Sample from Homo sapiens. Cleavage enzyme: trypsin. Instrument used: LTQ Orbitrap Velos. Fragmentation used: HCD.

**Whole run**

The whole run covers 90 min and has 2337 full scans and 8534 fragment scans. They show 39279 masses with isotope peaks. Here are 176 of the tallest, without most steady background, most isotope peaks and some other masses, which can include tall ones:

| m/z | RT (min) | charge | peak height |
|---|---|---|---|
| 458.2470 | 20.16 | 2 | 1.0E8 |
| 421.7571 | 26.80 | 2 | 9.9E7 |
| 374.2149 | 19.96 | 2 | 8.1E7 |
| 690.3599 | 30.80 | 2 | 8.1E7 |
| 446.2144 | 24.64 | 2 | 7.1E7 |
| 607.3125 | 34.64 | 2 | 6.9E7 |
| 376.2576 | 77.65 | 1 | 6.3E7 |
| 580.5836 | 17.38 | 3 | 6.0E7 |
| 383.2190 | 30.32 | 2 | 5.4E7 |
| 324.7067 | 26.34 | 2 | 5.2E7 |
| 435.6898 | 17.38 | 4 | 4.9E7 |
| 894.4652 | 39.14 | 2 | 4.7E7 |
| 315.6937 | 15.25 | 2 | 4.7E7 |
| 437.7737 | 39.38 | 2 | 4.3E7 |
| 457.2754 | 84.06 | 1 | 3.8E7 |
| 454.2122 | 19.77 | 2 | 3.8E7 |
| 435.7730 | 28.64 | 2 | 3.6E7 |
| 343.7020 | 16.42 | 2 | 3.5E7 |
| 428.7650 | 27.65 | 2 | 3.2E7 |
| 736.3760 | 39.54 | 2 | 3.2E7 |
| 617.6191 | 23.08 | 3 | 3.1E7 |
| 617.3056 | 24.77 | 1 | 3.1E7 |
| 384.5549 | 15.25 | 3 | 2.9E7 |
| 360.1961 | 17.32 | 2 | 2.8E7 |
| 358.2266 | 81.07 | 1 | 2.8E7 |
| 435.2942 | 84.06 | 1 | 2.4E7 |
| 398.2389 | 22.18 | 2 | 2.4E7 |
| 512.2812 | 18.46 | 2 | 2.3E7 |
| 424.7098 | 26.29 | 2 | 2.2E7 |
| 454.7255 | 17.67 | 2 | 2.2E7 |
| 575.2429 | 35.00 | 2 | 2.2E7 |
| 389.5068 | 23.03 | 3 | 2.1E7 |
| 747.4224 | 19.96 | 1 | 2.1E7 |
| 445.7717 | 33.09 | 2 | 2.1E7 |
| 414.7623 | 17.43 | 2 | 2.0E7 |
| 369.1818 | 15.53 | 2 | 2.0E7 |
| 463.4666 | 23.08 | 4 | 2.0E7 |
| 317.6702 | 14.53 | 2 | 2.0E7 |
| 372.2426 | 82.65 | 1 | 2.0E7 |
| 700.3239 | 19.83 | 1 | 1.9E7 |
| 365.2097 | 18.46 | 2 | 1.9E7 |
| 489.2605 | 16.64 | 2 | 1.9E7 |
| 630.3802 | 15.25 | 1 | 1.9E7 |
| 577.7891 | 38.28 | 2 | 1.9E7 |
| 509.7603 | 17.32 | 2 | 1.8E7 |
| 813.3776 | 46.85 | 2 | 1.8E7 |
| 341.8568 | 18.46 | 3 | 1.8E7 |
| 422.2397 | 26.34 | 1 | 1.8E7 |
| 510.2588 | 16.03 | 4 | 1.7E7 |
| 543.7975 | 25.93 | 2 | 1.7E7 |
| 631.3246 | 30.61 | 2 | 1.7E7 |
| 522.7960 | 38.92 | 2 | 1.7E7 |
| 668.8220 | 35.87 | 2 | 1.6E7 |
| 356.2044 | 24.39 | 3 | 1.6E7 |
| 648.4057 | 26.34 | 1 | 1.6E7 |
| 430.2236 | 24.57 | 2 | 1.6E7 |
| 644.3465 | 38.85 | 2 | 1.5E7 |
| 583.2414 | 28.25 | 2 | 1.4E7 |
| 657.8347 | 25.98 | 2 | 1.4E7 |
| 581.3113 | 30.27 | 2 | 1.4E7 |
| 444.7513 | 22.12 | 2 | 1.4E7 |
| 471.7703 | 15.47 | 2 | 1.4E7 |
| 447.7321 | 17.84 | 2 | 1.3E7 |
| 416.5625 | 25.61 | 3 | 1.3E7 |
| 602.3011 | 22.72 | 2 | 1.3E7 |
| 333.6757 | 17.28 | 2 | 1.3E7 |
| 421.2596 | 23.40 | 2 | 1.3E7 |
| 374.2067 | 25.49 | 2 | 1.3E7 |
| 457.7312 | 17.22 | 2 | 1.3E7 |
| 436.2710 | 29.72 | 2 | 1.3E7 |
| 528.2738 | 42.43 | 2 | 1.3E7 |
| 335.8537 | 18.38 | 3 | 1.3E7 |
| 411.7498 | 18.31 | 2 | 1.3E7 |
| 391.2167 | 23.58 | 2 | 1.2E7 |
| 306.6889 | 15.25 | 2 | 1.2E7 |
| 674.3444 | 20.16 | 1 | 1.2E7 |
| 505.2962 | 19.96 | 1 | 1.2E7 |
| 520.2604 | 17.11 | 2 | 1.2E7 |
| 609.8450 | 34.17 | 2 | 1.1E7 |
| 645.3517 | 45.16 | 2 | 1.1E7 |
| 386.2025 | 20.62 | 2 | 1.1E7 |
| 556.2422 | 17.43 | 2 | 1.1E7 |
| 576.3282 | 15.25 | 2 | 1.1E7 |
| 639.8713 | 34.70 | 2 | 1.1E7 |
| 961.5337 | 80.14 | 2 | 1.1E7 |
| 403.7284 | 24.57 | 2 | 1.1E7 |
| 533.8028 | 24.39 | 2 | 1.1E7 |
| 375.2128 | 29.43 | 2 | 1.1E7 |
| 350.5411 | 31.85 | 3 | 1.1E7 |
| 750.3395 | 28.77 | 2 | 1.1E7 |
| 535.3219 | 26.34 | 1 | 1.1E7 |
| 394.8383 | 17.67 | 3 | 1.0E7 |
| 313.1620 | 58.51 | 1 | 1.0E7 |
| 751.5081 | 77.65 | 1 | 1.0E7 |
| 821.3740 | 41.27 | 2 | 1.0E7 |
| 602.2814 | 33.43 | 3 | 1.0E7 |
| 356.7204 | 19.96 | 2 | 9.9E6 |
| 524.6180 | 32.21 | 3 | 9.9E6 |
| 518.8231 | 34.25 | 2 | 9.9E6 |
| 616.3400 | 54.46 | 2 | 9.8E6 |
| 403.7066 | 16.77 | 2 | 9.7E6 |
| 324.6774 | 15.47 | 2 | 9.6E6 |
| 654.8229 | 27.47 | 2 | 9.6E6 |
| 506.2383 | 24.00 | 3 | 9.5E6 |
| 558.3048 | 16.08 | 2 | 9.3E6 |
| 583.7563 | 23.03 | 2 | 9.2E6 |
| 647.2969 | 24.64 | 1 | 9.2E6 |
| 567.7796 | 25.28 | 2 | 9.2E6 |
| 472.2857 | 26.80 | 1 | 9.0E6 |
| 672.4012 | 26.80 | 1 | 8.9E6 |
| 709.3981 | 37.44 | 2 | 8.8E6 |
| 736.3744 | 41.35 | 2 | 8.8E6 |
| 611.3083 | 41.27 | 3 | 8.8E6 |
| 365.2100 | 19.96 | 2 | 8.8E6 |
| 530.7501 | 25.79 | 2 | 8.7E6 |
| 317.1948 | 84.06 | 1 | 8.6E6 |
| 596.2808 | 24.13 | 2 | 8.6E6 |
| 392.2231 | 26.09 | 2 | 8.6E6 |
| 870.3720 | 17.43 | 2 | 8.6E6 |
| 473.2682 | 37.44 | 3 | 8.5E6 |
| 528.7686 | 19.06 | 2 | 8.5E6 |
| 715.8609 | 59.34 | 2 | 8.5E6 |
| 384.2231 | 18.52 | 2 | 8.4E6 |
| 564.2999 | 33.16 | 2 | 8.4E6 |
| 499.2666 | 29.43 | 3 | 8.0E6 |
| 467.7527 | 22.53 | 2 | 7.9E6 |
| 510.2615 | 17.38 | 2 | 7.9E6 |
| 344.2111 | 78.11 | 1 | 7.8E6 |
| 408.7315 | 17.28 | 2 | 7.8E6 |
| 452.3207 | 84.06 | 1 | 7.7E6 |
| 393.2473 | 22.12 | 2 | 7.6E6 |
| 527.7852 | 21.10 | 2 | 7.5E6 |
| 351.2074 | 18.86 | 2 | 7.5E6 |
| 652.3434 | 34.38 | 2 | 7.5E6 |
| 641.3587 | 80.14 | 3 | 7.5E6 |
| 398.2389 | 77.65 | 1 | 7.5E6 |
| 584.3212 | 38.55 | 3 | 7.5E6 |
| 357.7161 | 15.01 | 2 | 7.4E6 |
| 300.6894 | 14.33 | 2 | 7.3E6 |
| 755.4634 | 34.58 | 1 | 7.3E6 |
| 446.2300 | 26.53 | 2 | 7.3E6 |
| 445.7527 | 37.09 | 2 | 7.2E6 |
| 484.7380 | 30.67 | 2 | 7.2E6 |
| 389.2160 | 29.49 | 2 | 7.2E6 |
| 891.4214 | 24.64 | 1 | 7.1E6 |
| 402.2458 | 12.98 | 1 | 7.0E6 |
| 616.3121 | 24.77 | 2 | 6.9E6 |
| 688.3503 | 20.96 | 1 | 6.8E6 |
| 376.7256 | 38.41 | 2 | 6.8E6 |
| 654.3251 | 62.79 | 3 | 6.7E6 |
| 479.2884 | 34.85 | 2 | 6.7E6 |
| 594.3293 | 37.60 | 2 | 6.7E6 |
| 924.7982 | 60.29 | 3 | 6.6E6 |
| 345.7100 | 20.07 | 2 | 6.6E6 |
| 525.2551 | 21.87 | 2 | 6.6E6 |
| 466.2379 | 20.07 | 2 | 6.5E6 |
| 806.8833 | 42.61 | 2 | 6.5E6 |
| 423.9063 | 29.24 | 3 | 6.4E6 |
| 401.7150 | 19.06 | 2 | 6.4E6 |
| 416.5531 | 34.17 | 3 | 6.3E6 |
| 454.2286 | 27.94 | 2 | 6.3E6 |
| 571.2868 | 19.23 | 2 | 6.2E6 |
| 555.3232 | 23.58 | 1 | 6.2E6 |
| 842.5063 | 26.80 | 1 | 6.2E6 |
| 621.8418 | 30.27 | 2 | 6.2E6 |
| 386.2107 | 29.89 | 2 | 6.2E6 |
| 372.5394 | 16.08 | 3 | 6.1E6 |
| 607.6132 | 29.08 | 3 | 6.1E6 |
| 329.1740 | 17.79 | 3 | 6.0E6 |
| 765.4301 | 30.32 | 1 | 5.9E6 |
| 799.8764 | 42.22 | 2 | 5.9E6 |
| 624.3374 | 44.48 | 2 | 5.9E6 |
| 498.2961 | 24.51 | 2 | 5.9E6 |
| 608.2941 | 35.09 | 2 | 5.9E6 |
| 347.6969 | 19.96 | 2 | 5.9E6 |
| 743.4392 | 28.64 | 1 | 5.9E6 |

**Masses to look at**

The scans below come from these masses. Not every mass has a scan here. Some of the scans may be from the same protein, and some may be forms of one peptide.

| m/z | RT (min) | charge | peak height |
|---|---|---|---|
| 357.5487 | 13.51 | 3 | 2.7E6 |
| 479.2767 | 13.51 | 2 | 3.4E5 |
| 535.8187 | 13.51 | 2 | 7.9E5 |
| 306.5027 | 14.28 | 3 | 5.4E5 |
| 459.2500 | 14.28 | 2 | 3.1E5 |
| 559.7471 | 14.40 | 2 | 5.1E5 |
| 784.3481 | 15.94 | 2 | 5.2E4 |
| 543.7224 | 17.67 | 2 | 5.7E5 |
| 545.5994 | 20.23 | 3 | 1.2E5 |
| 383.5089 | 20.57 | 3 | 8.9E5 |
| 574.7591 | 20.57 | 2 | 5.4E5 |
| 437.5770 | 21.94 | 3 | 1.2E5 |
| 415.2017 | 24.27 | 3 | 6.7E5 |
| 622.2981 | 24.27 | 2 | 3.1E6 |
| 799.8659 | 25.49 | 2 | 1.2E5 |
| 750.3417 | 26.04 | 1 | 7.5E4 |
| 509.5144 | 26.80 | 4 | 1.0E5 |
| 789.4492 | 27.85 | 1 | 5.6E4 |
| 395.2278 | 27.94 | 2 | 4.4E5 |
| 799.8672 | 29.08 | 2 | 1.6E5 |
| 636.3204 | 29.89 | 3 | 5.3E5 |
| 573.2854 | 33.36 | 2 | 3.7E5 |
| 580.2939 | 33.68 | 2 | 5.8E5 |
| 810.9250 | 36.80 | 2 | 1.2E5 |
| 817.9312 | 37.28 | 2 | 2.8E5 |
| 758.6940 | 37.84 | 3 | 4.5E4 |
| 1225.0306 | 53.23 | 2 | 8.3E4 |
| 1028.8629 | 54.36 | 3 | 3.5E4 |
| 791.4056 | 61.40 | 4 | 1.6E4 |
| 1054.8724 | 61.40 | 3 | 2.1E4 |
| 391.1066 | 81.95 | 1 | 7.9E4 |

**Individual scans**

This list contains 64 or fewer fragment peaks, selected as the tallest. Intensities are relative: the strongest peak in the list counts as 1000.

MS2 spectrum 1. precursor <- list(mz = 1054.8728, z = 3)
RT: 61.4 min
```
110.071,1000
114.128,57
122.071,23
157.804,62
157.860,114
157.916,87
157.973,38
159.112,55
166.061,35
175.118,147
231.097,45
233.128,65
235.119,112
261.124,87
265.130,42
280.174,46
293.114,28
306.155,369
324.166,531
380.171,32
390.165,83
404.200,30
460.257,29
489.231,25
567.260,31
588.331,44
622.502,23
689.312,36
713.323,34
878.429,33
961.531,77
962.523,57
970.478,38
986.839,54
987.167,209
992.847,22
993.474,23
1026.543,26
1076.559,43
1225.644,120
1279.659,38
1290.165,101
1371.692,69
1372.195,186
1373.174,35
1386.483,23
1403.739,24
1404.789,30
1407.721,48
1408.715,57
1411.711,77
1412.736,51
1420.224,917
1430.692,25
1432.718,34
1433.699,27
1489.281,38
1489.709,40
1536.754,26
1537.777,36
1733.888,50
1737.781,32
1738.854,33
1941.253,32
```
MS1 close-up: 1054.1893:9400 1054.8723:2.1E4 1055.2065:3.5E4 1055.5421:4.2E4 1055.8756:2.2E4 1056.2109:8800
Peptide call: SVHPYEVAEVIALPVEQGNFPYLQWVR + a sodium ion in place of a proton (+21.982 Da) (site open)
Assignment confidence: low, 40%
Annotation: imm(H) (110.071); a2 (159.112); y1 (175.118); int(PY-28) (233.128); int(HP) (235.119); int(PY) (261.124); int(YE) (293.114); b3-18 (306.155); b3 (324.166); int(PYE) (390.165); int(PYEV) (489.231); b10^2+ (567.260); y4 (588.331); b6 (713.323); y7 (961.531); y21^2+ (1225.644); y10 (1279.659); y22^2+ (1290.165); y23^2+ (1371.692); y23^2+ M+1 (1372.195); y11 (1407.721); y11 M+1 (1408.715); y24-17^2+ (1411.711); y24^2+ (1420.224); y12 (1536.754)

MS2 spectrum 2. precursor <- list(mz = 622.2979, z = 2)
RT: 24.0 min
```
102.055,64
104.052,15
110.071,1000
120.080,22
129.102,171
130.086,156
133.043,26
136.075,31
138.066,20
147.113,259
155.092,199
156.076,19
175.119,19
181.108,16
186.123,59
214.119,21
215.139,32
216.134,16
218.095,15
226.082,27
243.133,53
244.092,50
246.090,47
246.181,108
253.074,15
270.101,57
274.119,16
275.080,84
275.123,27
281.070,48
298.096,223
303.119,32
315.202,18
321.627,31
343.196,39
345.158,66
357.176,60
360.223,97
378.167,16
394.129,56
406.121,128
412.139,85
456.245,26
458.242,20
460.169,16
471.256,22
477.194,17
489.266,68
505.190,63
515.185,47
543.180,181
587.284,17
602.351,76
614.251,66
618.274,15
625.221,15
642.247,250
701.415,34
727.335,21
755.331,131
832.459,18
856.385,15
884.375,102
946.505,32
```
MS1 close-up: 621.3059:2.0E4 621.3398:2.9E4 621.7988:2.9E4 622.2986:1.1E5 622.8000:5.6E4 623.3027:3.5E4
Peptide call: HC[+57.0215]NMVLENVK
Assignment confidence: high, 99%
Annotation: imm(E) (102.055); imm(M) (104.052); imm(H) (110.071); y1-18 (129.102); y1-17 (130.086); imm(C(cam)) (133.043); y1 (147.113); int(NV-28) (186.123); int(NV) (214.119); int(LE-28) (215.139); int(NM-28) (218.095); int(EN-18) (226.082); int(LE) (243.133); int(EN) (244.092); int(NM) (246.090); y2 (246.181); a2 (270.101); int(C[+57.0215]N) (275.080); b2 (298.096); b5^2+ (321.627); y3-17 (343.196); int(NMV) (345.158); int(LEN) (357.176); y3 (360.223); b6^2+ (378.167); b3-18 (394.129); int(C[+57.0215]NM) (406.121); b3 (412.139); int(VLEN) (456.245); int(NMVL) (458.242); y4-18 (471.256); y4 (489.266); int(C[+57.0215]NMV) (505.190); a4 (515.185); b4 (543.180); y5 (602.351); a5 (614.251); b5-17 (625.221); b5 (642.247); y6 (701.415); a6 (727.335); b6 (755.331); y7 (832.459); a7 (856.385); b7 (884.375); y8 (946.505)

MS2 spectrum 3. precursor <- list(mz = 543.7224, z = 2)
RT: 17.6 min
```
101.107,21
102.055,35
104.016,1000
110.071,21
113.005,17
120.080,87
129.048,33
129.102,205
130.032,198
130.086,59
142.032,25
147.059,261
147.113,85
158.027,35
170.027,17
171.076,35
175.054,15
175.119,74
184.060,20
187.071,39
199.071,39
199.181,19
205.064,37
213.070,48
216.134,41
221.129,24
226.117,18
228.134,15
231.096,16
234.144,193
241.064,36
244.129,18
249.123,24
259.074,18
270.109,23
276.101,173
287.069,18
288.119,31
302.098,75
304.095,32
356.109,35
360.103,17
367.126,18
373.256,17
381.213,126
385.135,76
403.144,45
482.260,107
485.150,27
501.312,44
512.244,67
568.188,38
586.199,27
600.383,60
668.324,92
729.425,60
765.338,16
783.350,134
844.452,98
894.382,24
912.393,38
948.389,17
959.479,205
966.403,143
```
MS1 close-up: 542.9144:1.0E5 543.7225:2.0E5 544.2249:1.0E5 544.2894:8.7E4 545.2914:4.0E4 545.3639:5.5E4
Peptide call: C[+71.0371]EDGETFSK
Assignment confidence: fairly high, 90%
Annotation: imm(K) (101.107); imm(E) (102.055); imm(F) (120.080); y1-18 (129.102); y1-17 (130.086); a1 (147.059); y1 (147.113); y2-18 (216.134); y2 (234.144); int(GET-18) (270.109); a2 (276.101); int(GET) (288.119); int(EDG) (302.098); b2 (304.095); y3 (381.213); int(DGET) (403.144); y4 (482.260); y6 (668.324); y7-18 (765.338); y7 (783.350); y8-18 (894.382); y8 (912.393)

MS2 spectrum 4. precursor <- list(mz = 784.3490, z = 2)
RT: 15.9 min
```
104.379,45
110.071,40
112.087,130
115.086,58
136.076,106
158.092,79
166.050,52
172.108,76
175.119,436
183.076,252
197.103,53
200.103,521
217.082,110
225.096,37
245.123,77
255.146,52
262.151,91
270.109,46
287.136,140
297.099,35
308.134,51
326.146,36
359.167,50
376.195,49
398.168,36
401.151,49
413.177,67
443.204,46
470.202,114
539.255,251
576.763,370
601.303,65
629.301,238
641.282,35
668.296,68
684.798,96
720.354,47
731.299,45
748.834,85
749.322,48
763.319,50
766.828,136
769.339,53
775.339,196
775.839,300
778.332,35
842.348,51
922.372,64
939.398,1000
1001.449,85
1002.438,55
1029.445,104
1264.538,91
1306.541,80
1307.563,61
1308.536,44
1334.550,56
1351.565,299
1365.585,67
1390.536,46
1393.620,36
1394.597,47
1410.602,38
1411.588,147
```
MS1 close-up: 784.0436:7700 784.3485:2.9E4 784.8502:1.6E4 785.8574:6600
Peptide call: AQSEGRPC[+71.0371]EYNSR
Assignment confidence: fairly high, 90%
Annotation: imm(R-17) (112.087); imm(Y) (136.076); y1-17 (158.092); a2 (172.108); y1 (175.119); b2-17 (183.076); b2 (200.103); int(SE) (217.082); y2-17 (245.123); y2 (262.151); b3-17 (270.109); b3 (287.136); y3-17 (359.167); y3 (376.195); b4-18 (398.168); int(PC[+71.0371]E) (401.151); y7^2+ (470.202); y4 (539.255); y9^2+ (576.763); a6 (601.303); b6 (629.301); y10^2+ (641.282); y5 (668.296); y11^2+ (684.798); y12^2+ (748.834); p-18^2+ (775.339); p-17^2+ (775.839); y6 (842.348); y7-17 (922.372); y7 (939.398); a9 (1001.449); b9 (1029.445); y10-17 (1264.538); b11 (1306.541); y11-17 (1351.565)

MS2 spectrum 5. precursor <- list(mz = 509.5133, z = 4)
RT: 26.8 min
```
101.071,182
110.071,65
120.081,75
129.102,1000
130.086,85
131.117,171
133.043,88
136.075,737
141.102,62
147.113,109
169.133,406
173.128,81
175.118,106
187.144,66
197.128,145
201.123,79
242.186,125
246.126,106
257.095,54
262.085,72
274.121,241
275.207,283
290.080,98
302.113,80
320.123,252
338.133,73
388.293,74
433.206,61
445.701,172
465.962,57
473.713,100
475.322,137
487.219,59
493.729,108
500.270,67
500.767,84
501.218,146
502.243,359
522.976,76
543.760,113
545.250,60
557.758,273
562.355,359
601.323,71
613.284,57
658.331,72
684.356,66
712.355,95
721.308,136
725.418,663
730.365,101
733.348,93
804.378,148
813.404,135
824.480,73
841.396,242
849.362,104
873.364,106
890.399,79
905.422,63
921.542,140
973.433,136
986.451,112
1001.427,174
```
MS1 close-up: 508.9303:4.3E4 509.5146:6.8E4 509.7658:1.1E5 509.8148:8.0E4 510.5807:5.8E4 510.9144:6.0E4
Peptide call: IC[+57.0215]EVRPC[+71.0371]GQPVYSSLKK
Assignment confidence: medium, 70%
Annotation: imm(Q) (101.071); y1-18 (129.102); y1-17 (130.086); imm(C(cam)) (133.043); imm(Y) (136.075); y1 (147.113); a2 (246.126); b2 (274.121); y2 (275.207); int(YSS-18) (320.123); int(YSS) (338.133); y3 (388.293); y4 (475.322); b8^2+ (493.729); int(C[+57.0215]EVR) (545.250); b9^2+ (557.758); y5 (562.355); b5 (658.331); y6 (725.418); y7 (824.480); y8 (921.542); b8 (986.451)

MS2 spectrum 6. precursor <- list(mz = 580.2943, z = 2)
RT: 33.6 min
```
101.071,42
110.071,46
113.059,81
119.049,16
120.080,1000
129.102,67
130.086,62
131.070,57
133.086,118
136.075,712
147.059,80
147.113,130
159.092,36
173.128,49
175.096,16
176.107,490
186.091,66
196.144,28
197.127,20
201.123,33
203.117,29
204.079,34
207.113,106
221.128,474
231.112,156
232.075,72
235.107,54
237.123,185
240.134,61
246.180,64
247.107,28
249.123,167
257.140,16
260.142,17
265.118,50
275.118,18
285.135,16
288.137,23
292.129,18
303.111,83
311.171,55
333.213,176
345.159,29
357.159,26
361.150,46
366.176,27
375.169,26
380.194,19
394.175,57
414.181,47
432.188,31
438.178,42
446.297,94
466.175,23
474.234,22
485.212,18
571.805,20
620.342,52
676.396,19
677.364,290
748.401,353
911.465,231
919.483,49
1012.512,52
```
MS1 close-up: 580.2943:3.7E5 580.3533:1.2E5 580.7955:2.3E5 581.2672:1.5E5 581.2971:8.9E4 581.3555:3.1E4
Peptide call: FTYAGC[+71.0371]LSVK
Assignment confidence: fairly high, 90%
Annotation: imm(F) (120.080); y1-18 (129.102); y1-17 (130.086); imm(Y) (136.075); y1 (147.113); int(LS-28) (173.128); int(LS) (201.123); int(GC[+71.0371]-28) (204.079); int(YA-28) (207.113); a2 (221.128); b2-18 (231.112); int(GC[+71.0371]) (232.075); int(YA) (235.107); int(TY-28) (237.123); y2 (246.180); int(TY-18) (247.107); b2 (249.123); int(C[+71.0371]L-28) (260.142); int(TY) (265.118); int(C[+71.0371]L) (288.137); int(YAG) (292.129); int(AGC[+71.0371]) (303.111); y3 (333.213); int(GC[+71.0371]L) (345.159); int(C[+71.0371]LS-18) (357.159); int(C[+71.0371]LS) (375.169); b3-18 (394.175); int(GC[+71.0371]LS) (432.188); y4 (446.297); int(YAGC[+71.0371]) (466.175); int(C[+71.0371]LSV) (474.234); y5 (620.342); y6 (677.364); y7 (748.401); y8 (911.465); y9 (1012.512)

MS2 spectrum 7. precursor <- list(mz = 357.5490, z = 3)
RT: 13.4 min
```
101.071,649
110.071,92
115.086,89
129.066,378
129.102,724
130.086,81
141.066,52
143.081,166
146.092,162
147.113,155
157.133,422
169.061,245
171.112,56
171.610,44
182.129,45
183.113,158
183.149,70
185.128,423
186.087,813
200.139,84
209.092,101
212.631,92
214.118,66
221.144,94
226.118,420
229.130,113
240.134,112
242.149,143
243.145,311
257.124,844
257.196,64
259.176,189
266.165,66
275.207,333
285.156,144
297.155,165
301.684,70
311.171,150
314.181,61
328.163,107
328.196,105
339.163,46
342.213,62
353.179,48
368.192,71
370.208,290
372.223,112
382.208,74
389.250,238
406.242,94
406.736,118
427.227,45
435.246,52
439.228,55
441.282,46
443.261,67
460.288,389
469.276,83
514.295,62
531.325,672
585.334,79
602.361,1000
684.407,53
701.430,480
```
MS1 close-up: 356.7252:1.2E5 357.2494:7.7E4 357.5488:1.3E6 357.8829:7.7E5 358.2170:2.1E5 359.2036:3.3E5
Peptide call: IAGQVAAANKK
Assignment confidence: high, 99%
Annotation: imm(Q) (101.071); int(AA-28) (115.086); int(AG) (129.066); y1-18 (129.102); y1-17 (130.086); int(AA) (143.081); y1 (147.113); a2 (157.133); int(VA) (171.112); b2 (185.128); int(GQ) (186.087); int(AAA) (214.118); b3 (242.149); int(NK) (243.145); int(AGQ) (257.124); y2-18 (257.196); y5^2+ (266.165); y2 (275.207); int(GQV) (285.156); y6^2+ (301.684); int(ANK) (314.181); int(AAAN) (328.163); a4 (342.213); b4-17 (353.179); b4 (370.208); y3-17 (372.223); y3 (389.250); y8-17^2+ (406.736); y9-17^2+ (435.246); a5 (441.282); y4-17 (443.261); y4 (460.288); b5 (469.276); y5-17 (514.295); y5 (531.325); y6-17 (585.334); y6 (602.361); y7-17 (684.407); y7 (701.430)

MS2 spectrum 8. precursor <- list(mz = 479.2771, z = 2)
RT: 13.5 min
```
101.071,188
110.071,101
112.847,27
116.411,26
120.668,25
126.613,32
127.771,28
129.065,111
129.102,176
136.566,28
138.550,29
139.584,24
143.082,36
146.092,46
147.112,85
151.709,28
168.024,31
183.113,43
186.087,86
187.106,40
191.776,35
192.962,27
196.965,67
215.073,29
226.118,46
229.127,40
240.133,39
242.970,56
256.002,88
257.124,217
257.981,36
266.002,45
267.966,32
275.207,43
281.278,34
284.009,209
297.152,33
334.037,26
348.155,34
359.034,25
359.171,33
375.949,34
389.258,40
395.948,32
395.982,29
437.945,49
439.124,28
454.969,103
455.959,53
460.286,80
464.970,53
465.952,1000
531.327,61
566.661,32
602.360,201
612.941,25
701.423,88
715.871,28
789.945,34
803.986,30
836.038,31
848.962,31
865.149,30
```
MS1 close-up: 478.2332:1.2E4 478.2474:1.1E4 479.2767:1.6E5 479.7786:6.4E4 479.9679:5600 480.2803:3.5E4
Relative to scan 7, the neutral mass is about 113.09 Da lighter. The two peak together, so the shorter may have broken off the longer in the ion source. Recurring here: scan 7's y1, y2, y4, y5, y6 and y7. Moved by the same mass: that scan's b3 to 129.065 (b2 here), b4 to 257.124 (b3 here).
Peptide call: AGQVAAANKK
Assignment confidence: high, 99%
Annotation: a2 (101.071); b2 (129.065); y1-18 (129.102); y1 (147.112); a3 (229.127); b3 (257.124); y2 (275.207); y4 (460.286); y5 (531.327); y6 (602.360); y7 (701.423)

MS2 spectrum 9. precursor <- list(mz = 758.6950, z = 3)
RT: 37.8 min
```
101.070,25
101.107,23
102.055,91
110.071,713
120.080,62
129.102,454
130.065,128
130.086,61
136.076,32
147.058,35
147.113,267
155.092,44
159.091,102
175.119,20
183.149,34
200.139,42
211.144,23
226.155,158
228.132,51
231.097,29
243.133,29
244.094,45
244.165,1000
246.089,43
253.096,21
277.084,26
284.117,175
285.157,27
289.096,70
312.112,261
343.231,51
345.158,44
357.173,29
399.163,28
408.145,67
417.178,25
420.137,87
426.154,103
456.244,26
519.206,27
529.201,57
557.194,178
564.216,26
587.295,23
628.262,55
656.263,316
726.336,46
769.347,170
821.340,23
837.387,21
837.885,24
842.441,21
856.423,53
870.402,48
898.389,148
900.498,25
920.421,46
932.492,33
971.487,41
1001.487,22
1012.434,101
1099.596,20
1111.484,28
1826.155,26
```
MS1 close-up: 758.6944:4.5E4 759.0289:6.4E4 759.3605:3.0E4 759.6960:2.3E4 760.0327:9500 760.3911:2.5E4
Peptide call: HC[+71.0371]NMVLENVKEM[+15.9949]WTEVPK
Assignment confidence: medium, 75%
Annotation: imm(K) (101.107); imm(E) (102.055); imm(H) (110.071); y1-18 (129.102); y1-17 (130.086); y1 (147.113); imm(W) (159.091); y2-18 (226.155); int(TE) (231.097); int(LE) (243.133); int(EN) (244.094); y2 (244.165); int(NM) (246.089); int(EM[+15.9949]) (277.084); a2 (284.117); int(C[+71.0371]N) (289.096); b2 (312.112); y3 (343.231); int(NMV) (345.158); int(LEN) (357.173); int(WTE-18) (399.163); b3-18 (408.145); int(WTE) (417.178); int(C[+71.0371]NM) (420.137); b3 (426.154); int(VLEN) (456.244); int(C[+71.0371]NMV) (519.206); a4 (529.201); b4 (557.194); b5 (656.263); b6 (769.347); y7-64 (842.441); b7 (898.389); y8-64 (971.487); b8 (1012.434)

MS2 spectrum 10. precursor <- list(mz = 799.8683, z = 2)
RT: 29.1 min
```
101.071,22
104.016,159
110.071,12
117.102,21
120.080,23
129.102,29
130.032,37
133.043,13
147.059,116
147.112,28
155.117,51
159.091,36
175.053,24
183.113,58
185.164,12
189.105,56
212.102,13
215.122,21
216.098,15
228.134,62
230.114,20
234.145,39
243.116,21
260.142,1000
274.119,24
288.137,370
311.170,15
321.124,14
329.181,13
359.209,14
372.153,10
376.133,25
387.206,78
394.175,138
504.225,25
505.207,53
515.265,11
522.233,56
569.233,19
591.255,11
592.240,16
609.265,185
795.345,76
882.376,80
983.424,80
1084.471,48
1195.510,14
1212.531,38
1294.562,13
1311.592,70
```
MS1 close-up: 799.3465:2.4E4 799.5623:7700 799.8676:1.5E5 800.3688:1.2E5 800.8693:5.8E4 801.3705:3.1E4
Peptide call: C[+71.0371]IVQTTSWSQC[+57.0215]SK
Assignment confidence: medium, 75%
Annotation: imm(Q) (101.071); y1-18 (129.102); imm(C(cam)) (133.043); a1 (147.059); y1 (147.112); imm(W) (159.091); int(QT-18) (212.102); int(SQ) (216.098); int(VQ) (228.134); int(QT) (230.114); y2 (234.145); a2 (260.142); int(SW) (274.119); b2 (288.137); int(VQT-18) (311.170); int(VQT) (329.181); a3 (359.209); b3 (387.206); y3 (394.175); y4-18 (504.225); y4-17 (505.207); b4 (515.265); y4 (522.233); y5-18 (591.255); y5-17 (592.240); y5 (609.265); y6 (795.345); y7 (882.376); y8 (983.424); y9 (1084.471); y10-17 (1195.510); y10 (1212.531); y11-17 (1294.562); y11 (1311.592)

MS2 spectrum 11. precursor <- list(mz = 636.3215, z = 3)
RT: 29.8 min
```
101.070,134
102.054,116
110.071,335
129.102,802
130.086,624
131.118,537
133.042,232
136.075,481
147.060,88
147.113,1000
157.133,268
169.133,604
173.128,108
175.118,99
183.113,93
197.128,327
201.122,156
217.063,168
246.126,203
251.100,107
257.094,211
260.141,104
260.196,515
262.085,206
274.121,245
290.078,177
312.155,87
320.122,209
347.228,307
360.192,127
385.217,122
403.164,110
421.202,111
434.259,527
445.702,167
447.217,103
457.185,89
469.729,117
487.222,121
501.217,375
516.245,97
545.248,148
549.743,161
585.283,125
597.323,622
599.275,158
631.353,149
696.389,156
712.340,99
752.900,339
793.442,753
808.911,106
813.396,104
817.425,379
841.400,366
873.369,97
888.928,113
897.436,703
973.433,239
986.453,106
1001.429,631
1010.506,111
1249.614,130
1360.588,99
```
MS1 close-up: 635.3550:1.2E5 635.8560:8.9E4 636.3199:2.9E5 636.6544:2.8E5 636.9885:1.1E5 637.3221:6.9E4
Peptide call: IC[+57.0215]EVRPC[+71.0371]GQPVYSSLK
Assignment confidence: medium, 70%
Annotation: imm(Q) (101.070); imm(E) (102.054); y1-18 (129.102); y1-17 (130.086); imm(C(cam)) (133.042); imm(Y) (136.075); y1 (147.113); int(PV-28) (169.133); int(SL-28) (173.128); int(SL-18) (183.113); int(PV) (197.128); int(SL) (201.122); a2 (246.126); int(YS) (251.100); y2 (260.196); int(C[+57.0215]E-28) (262.085); b2 (274.121); int(C[+57.0215]E) (290.078); y3 (347.228); int(PVY) (360.192); int(EVR) (385.217); b3 (403.164); y4 (434.259); int(PC[+71.0371]GQ) (457.185); int(C[+57.0215]EVR) (545.248); y5 (597.323); y6 (696.389); y13^2+ (752.900); y7 (793.442); y14-17^2+ (808.911); y14^2+ (817.425); y15-17^2+ (888.928); y15^2+ (897.436); b8 (986.453); y11 (1249.614)

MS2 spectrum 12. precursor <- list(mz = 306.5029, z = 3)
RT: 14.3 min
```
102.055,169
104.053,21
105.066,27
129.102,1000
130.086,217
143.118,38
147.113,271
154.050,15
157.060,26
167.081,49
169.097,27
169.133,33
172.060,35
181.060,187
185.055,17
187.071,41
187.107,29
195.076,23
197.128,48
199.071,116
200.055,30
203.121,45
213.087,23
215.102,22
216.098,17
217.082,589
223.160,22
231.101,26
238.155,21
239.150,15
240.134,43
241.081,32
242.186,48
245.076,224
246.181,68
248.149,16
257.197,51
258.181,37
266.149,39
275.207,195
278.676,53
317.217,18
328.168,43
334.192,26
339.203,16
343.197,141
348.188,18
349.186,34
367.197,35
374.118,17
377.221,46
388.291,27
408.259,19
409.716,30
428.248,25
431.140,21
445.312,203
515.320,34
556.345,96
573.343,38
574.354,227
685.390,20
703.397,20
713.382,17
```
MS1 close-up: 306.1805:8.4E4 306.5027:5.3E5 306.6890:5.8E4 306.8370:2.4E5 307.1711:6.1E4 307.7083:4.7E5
Peptide call: VDEEGLKK
Assignment confidence: high, 99%
Annotation: imm(E) (102.055); y1-18 (129.102); y1-17 (130.086); y1 (147.113); a2 (187.107); b2 (215.102); y4^2+ (223.160); y2-18 (257.197); y2-17 (258.181); y2 (275.207); y5-18^2+ (278.676); y6-18^2+ (343.197); int(DEE) (374.118); y3 (388.291); y7^2+ (409.716); int(EGLK) (428.248); int(DEEG) (431.140); y4 (445.312); y5-18 (556.345); y5 (574.354); y6-18 (685.390); y6 (703.397)

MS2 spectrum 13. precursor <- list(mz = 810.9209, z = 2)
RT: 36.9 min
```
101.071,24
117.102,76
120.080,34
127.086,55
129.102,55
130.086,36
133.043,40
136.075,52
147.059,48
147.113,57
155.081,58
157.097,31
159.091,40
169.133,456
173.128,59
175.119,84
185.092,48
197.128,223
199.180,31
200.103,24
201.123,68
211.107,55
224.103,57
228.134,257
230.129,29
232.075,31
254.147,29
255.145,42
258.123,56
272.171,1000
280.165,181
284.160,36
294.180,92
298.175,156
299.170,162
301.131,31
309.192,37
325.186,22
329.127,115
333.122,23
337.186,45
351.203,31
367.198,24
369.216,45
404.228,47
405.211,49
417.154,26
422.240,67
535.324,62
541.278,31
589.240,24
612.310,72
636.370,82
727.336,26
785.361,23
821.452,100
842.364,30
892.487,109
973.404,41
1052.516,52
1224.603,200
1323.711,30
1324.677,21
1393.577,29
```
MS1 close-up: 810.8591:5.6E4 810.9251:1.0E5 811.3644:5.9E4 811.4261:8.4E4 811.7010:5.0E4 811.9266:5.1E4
Peptide call: LSPVTAC[+57.0215]AGQTLQFK
Assignment confidence: high, 99%
Annotation: imm(Q) (101.071); imm(F) (120.080); y1-18 (129.102); y1-17 (130.086); imm(C(cam)) (133.043); y1 (147.113); a2 (173.128); b2 (201.123); b3-18 (280.165); int(SPV) (284.160); y2 (294.180); b3 (298.175); int(TAC[+57.0215]) (333.122); y3-18 (404.228); y3-17 (405.211); int(C[+57.0215]AGQ) (417.154); y3 (422.240); y4 (535.324); y5 (636.370); y7 (821.452); y8 (892.487); y9 (1052.516); y11 (1224.603)

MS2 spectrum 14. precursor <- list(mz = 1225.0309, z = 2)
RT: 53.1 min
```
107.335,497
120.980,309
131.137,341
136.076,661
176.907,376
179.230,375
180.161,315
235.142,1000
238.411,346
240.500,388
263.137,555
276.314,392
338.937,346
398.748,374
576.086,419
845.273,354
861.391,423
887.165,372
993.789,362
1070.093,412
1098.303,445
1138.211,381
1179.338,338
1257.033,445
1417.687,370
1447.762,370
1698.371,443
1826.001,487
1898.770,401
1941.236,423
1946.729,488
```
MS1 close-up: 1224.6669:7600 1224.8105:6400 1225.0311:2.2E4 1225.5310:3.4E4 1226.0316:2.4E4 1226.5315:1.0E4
Peptide call: no peptide assigned

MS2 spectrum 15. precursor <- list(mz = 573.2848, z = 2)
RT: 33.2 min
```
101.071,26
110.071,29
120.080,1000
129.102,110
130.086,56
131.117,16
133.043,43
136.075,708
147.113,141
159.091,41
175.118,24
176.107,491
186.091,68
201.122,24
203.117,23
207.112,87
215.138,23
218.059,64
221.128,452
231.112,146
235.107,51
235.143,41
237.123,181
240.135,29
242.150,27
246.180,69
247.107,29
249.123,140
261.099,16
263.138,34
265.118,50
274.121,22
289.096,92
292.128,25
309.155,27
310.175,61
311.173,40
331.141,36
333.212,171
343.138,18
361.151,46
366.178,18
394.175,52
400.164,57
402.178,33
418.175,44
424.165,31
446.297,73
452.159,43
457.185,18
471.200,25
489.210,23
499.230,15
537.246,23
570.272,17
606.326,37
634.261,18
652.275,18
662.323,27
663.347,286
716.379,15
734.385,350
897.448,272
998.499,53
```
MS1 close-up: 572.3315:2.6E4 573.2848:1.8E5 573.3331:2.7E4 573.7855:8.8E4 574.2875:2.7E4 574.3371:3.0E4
Relative to scan 6, the neutral mass is about 14.02 Da lighter. Shared peaks include that scan's b2, y1, y2, y3 and y4. Shifted by that mass: that scan's y5 to 606.326, y6 to 663.347, y7 to 734.385, y8 to 897.448, y9 to 998.499.
Peptide call: FTYAGC[+57.0215]LSVK
Assignment confidence: high, 99%
Annotation: imm(F) (120.080); y1-18 (129.102); y1-17 (130.086); imm(C(cam)) (133.043); imm(Y) (136.075); y1 (147.113); int(LS) (201.122); int(YA-28) (207.112); int(GC[+57.0215]) (218.059); a2 (221.128); b2-18 (231.112); int(YA) (235.107); int(TY-28) (237.123); y2 (246.180); int(TY-18) (247.107); b2 (249.123); int(TY) (265.118); int(C[+57.0215]L) (274.121); int(AGC[+57.0215]) (289.096); int(YAG) (292.128); int(GC[+57.0215]L) (331.141); y3 (333.212); int(C[+57.0215]LS) (361.151); b3-18 (394.175); int(AGC[+57.0215]L) (402.178); int(GC[+57.0215]LS) (418.175); y4 (446.297); int(YAGC[+57.0215]) (452.159); y5 (606.326); y6 (663.347); y7-18 (716.379); y7 (734.385); y8 (897.448); y9 (998.499)

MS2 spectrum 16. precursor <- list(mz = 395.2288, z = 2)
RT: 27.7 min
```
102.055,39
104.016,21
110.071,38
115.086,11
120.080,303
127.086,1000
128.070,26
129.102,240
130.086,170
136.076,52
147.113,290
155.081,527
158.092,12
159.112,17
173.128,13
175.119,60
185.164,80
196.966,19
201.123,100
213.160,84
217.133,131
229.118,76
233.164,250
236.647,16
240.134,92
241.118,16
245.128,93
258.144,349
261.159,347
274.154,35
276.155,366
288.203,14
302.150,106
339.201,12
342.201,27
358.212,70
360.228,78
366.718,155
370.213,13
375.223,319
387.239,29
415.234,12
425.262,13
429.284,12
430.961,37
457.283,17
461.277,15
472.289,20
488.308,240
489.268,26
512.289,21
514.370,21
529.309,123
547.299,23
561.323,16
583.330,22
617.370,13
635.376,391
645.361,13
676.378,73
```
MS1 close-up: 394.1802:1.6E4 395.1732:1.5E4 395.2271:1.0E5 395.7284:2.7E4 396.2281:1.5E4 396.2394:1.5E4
Peptide call: GPFLVEK
Assignment confidence: high, 99%
Annotation: imm(E) (102.055); imm(F) (120.080); a2 (127.086); y1-18 (129.102); y1-17 (130.086); y1 (147.113); b2 (155.081); int(LV-28) (185.164); int(VE-28) (201.123); int(LV) (213.160); int(PF-28) (217.133); int(VE) (229.118); int(FL-28) (233.164); int(PF) (245.128); y2-18 (258.144); int(FL) (261.159); a3 (274.154); y2 (276.155); b3 (302.150); int(LVE) (342.201); int(PFL) (358.212); int(FLV) (360.228); y6^2+ (366.718); y3 (375.223); a4 (387.239); b4 (415.234); int(PFLV) (457.283); y4 (488.308); int(FLVE) (489.268); y5-18 (617.370); y5 (635.376)

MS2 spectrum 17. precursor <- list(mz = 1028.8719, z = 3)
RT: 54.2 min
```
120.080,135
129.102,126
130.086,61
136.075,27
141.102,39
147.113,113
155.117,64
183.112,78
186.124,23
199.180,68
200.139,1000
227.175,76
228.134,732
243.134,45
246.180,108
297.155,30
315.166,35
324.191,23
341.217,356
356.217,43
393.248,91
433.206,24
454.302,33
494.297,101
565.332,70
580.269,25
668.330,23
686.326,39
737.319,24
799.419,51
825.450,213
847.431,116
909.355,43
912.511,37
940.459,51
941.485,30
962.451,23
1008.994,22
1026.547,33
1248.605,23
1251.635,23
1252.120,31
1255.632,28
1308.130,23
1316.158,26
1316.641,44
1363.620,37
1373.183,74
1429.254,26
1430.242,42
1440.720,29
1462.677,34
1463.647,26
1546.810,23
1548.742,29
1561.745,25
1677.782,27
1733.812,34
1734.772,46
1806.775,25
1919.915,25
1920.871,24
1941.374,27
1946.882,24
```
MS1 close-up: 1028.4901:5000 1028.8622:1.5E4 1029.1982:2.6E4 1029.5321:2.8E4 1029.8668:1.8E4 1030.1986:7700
Peptide call: VQLNIQDLLQM[+15.9949]QYEGVAVMKMFDKVK
Assignment confidence: low, 40%
Next best: VQLINQDLLQM[+15.9949]QYEGVAVMKMFDKVK (very low, 10%)
The peaks leave doubt about the order of one residue pair.
Annotation (first sequence): imm(F) (120.080); y1-18 (129.102); y1-17 (130.086); imm(Y) (136.075); y1 (147.113); int(LL-28) (199.180); a2 (200.139); int(LL) (227.175); b2 (228.134); y2 (246.180); b3-17 (324.191); b3 (341.217); y8 (1026.547); y24^2+ (1429.254); y16 (1919.915)

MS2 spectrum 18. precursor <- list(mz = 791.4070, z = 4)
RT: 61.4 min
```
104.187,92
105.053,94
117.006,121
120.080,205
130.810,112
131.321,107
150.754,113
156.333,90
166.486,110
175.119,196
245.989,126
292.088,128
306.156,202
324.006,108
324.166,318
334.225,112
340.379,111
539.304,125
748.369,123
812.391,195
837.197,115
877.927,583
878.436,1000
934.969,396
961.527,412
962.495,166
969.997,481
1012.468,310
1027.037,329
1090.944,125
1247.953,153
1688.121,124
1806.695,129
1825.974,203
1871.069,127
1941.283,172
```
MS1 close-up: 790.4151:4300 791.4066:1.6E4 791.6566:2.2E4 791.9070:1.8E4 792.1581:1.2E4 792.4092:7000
Peptide call: SVHPYEVAEVIALPVEQGNFPYLQWVR with a sodium ion in place of a proton (+21.982 Da) (unlocalised)
Assignment confidence: low, 40%
Annotation: imm(F) (120.080); y1 (175.119); b3-18 (306.156); b3 (324.166); b7 (812.391); y14^2+ (877.927); b16^2+ (878.436); y7 (961.527); y16^2+ (969.997); b9 (1012.468)

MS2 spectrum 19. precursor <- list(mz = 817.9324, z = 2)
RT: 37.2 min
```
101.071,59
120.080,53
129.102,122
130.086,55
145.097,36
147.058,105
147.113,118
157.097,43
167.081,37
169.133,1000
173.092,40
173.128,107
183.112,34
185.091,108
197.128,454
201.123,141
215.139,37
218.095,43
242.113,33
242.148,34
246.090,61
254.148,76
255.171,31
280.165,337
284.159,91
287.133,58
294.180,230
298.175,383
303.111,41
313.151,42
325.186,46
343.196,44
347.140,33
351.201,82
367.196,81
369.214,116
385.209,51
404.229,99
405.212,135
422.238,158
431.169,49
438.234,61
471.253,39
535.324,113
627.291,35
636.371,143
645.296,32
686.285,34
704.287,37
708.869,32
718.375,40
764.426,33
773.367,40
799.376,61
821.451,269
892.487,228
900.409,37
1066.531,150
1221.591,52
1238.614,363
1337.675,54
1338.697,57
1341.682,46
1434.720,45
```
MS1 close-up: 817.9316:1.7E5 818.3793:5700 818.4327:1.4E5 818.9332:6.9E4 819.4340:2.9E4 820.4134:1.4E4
Compared with scan 13, this peptide measures about 14.02 Da heavier. Shared peaks include scan 13's b3, y1, y2, y3, y4, y5, y7 and y8. Shifted by that mass: scan 13's y9 to 1066.531, y11 to 1238.614.
Peptide call: LSPVTAC[+71.0371]AGQTLQFK
Assignment confidence: medium, 70%
Annotation: imm(Q) (101.071); imm(F) (120.080); y1-18 (129.102); y1-17 (130.086); int(TA-28) (145.097); y1 (147.113); int(SP-28) (157.097); int(SP-18) (167.081); int(PV-28) (169.133); int(TA) (173.092); a2 (173.128); b2-18 (183.112); int(SP) (185.091); int(PV) (197.128); b2 (201.123); int(TL) (215.139); int(AC[+71.0371]-28) (218.095); int(LQ) (242.148); int(AC[+71.0371]) (246.090); b3-18 (280.165); int(SPV) (284.159); int(GQT) (287.133); y2 (294.180); b3 (298.175); int(C[+71.0371]AG) (303.111); int(QTL-18) (325.186); int(QTL) (343.196); int(TAC[+71.0371]) (347.140); int(PVTA) (369.214); int(SPVT) (385.209); y3-18 (404.229); y3-17 (405.212); y3 (422.238); int(C[+71.0371]AGQ) (431.169); y8-17^2+ (438.234); int(QTLQ) (471.253); y4 (535.324); y5 (636.371); y13-18^2+ (708.869); y6 (764.426); y7 (821.451); y8 (892.487); y9 (1066.531); y11-17 (1221.591); y11 (1238.614); y12 (1337.675); b13 (1341.682); y13 (1434.720)

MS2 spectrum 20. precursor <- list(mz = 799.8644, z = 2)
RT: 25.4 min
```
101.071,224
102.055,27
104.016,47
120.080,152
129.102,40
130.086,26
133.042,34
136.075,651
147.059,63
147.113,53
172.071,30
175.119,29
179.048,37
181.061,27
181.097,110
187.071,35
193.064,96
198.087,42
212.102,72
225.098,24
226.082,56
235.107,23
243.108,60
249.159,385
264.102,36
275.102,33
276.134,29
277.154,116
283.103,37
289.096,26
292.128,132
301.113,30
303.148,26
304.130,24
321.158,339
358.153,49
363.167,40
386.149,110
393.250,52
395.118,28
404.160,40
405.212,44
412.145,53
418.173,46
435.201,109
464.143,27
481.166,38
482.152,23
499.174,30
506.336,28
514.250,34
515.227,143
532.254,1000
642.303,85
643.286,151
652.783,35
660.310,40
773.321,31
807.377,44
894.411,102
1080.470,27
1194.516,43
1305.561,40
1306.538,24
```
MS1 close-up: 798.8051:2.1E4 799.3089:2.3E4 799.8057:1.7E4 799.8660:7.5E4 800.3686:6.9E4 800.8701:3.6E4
Peptide call: IYQNGESFQPNC[+71.0371]K
Assignment confidence: fairly high, 90%
Annotation: imm(Q) (101.071); imm(E) (102.055); imm(F) (120.080); y1-18 (129.102); y1-17 (130.086); imm(Y) (136.075); y1 (147.113); int(NG) (172.071); int(GE) (187.071); int(PN) (212.102); int(SF) (235.107); int(QN) (243.108); a2 (249.159); int(FQ) (276.134); b2 (277.154); int(NGE-18) (283.103); int(NC[+71.0371]) (289.096); int(YQ) (292.128); int(NGE) (301.113); y2-18 (303.148); y2-17 (304.130); y2 (321.158); int(SFQ) (363.167); int(PNC[+71.0371]) (386.149); b3 (405.212); y3-17 (418.173); y3 (435.201); y4-17 (515.227); y4 (532.254); y5-17 (643.286); y11-18^2+ (652.783); y5 (660.310); y6 (807.377); y7 (894.411); y9 (1080.470); y10 (1194.516); y11-17 (1305.561)

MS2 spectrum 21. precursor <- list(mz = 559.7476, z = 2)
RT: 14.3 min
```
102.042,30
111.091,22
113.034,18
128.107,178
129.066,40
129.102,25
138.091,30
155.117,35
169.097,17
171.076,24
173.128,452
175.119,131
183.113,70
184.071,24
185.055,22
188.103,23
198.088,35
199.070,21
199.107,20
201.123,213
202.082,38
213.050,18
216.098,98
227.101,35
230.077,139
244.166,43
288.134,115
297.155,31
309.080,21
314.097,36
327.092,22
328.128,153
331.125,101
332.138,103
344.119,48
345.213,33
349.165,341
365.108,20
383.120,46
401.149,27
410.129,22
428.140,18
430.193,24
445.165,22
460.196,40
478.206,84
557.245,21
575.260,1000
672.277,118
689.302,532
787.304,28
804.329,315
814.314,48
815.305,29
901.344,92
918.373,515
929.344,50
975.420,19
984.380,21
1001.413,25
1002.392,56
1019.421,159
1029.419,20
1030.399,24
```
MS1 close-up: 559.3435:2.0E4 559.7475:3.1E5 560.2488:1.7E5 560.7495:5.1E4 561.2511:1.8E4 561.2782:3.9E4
Peptide call: VTNDNPEC[+71.0371]R
Assignment confidence: fairly high, 90%
Annotation: a2 (173.128); y1 (175.119); b2-18 (183.113); int(TN-28) (188.103); int(TN-18) (198.088); int(PE-28) (199.107); b2 (201.123); int(ND-28) (202.082); int(TN) (216.098); int(PE) (227.101); int(ND) (230.077); y4^2+ (288.134); b3-18 (297.155); int(TND) (331.125); y2-17 (332.138); int(NDN) (344.119); y2 (349.165); int(PEC[+71.0371]) (401.149); b4 (430.193); int(TNDN) (445.165); y3-18 (460.196); y3 (478.206); y4-18 (557.245); y4 (575.260); y5-17 (672.277); y5 (689.302); y6-17 (787.304); y6 (804.329); y7-17 (901.344); y7 (918.373); y8-18 (1001.413); y8-17 (1002.392); y8 (1019.421)

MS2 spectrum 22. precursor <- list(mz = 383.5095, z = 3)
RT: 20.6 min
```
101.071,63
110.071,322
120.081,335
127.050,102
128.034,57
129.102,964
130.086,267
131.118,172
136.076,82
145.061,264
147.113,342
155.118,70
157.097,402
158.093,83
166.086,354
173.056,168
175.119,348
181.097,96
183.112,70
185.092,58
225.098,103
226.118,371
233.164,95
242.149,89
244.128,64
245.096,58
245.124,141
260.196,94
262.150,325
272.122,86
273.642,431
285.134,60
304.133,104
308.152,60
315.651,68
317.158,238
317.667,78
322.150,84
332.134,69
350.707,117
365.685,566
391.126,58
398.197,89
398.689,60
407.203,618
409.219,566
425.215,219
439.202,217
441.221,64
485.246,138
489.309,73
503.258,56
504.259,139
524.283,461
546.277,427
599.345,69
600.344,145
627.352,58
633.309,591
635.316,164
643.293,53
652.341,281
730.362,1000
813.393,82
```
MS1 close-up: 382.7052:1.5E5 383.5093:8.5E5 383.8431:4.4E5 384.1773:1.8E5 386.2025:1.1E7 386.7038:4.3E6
Peptide call: N[+0.9840]GVM[+15.9949]PSHFSR
Assignment confidence: high, 98%
Annotation: imm(H) (110.071); imm(F) (120.081); int(GV-28) (129.102); a2 (145.061); int(GV) (157.097); y1-17 (158.093); b2 (173.056); y1 (175.119); int(PS) (185.092); int(SH) (225.098); a3 (244.128); int(M[+15.9949]P) (245.096); y2-17 (245.124); y2 (262.150); b3 (272.122); y4^2+ (273.642); int(HF) (285.134); int(GVM[+15.9949]) (304.133); y5-18^2+ (308.152); y5^2+ (317.158); int(PSH) (322.150); y6^2+ (365.685); y7-64^2+ (407.203); y3 (409.219); y7^2+ (439.202); y4 (546.277); y5 (633.309); y6 (730.362); y7-64 (813.393)

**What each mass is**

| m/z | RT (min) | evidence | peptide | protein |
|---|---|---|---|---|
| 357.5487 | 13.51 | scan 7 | IAGQVAAANKK | RPS19 |
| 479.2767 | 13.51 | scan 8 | AGQVAAANKK | RPS19 |
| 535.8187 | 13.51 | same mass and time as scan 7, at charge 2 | IAGQVAAANKK | RPS19 |
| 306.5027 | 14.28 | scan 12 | VDEEGLKK | S100A2 |
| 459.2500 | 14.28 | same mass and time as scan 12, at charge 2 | VDEEGLKK | S100A2 |
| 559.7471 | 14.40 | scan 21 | VTNDNPEC[+71.0371]R | CCN1 |
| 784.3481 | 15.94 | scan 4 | AQSEGRPC[+71.0371]EYNSR | CCN1 |
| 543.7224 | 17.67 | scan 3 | C[+71.0371]EDGETFSK | CCN1 |
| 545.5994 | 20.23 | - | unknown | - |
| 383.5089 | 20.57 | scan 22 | N[+0.9840]GVM[+15.9949]PSHFSR | RPS19 |
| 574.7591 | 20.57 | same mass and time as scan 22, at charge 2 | N[+0.9840]GVM[+15.9949]PSHFSR | RPS19 |
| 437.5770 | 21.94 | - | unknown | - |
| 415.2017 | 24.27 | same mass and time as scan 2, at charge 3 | HC[+57.0215]NMVLENVK | SNRPD2 |
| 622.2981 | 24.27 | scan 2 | HC[+57.0215]NMVLENVK | SNRPD2 |
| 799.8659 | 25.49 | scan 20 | IYQNGESFQPNC[+71.0371]K | CCN1 |
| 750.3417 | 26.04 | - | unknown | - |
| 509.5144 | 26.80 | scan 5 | IC[+57.0215]EVRPC[+71.0371]GQPVYSSLKK (uncertain) | CCN1, if the peptide is right |
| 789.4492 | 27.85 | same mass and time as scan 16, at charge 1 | GPFLVEK | NHLRC2 |
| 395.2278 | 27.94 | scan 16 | GPFLVEK | NHLRC2 |
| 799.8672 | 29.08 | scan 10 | C[+71.0371]IVQTTSWSQC[+57.0215]SK (uncertain) | CCN1, if the peptide is right |
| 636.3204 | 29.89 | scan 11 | IC[+57.0215]EVRPC[+71.0371]GQPVYSSLK (uncertain) | CCN1, if the peptide is right |
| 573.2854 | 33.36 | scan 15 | FTYAGC[+57.0215]LSVK | CCN1 |
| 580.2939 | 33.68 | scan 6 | FTYAGC[+71.0371]LSVK | CCN1 |
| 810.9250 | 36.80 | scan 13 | LSPVTAC[+57.0215]AGQTLQFK | NHLRC2 |
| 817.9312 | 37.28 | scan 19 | LSPVTAC[+71.0371]AGQTLQFK (uncertain) | NHLRC2, if the peptide is right |
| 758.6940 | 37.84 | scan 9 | HC[+71.0371]NMVLENVKEM[+15.9949]WTEVPK (uncertain) | SNRPD2, if the peptide is right |
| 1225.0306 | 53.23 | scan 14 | unknown | - |
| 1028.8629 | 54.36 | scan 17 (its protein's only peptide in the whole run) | VQLNIQDLLQM[+15.9949]QYEGVAVMKMFDKVK (only a guess) | IQGAP2, if the peptide is right (rests on one peptide) |
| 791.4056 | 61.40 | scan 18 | SVHPYEVAEVIALPVEQGNFPYLQWVR with a sodium ion in place of a proton (+21.982 Da) (unlocalised) (only a guess) | CUTA, if the peptide is right |
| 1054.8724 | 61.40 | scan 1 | SVHPYEVAEVIALPVEQGNFPYLQWVR, carrying a sodium ion in place of a proton (+21.982 Da) at an undetermined site (only a guess) | CUTA, if the peptide is right |
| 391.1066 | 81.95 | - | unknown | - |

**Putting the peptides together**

- Scans 3, 4, 6, 15, 20 and 21: 5 peptides of CCN family member 1 (CCN1, O00622). These scans cover residues 93-118, 251-259, 298-307 and 337-345 of its 381 residues. Scans 5, 10 and 11 may belong here too.
- Scans 7, 8 and 22: 3 peptides of Small ribosomal subunit protein eS19 (RPS19, P39019). These scans cover residues 85-94 and 134-144 of its 145 residues.
- Scans 13 and 16: 2 peptides of NHL repeat-containing protein 2 (NHLRC2, Q8NBF2). These scans cover residues 581-587 and 603-617 of its 726 residues. Scan 19 may belong here too.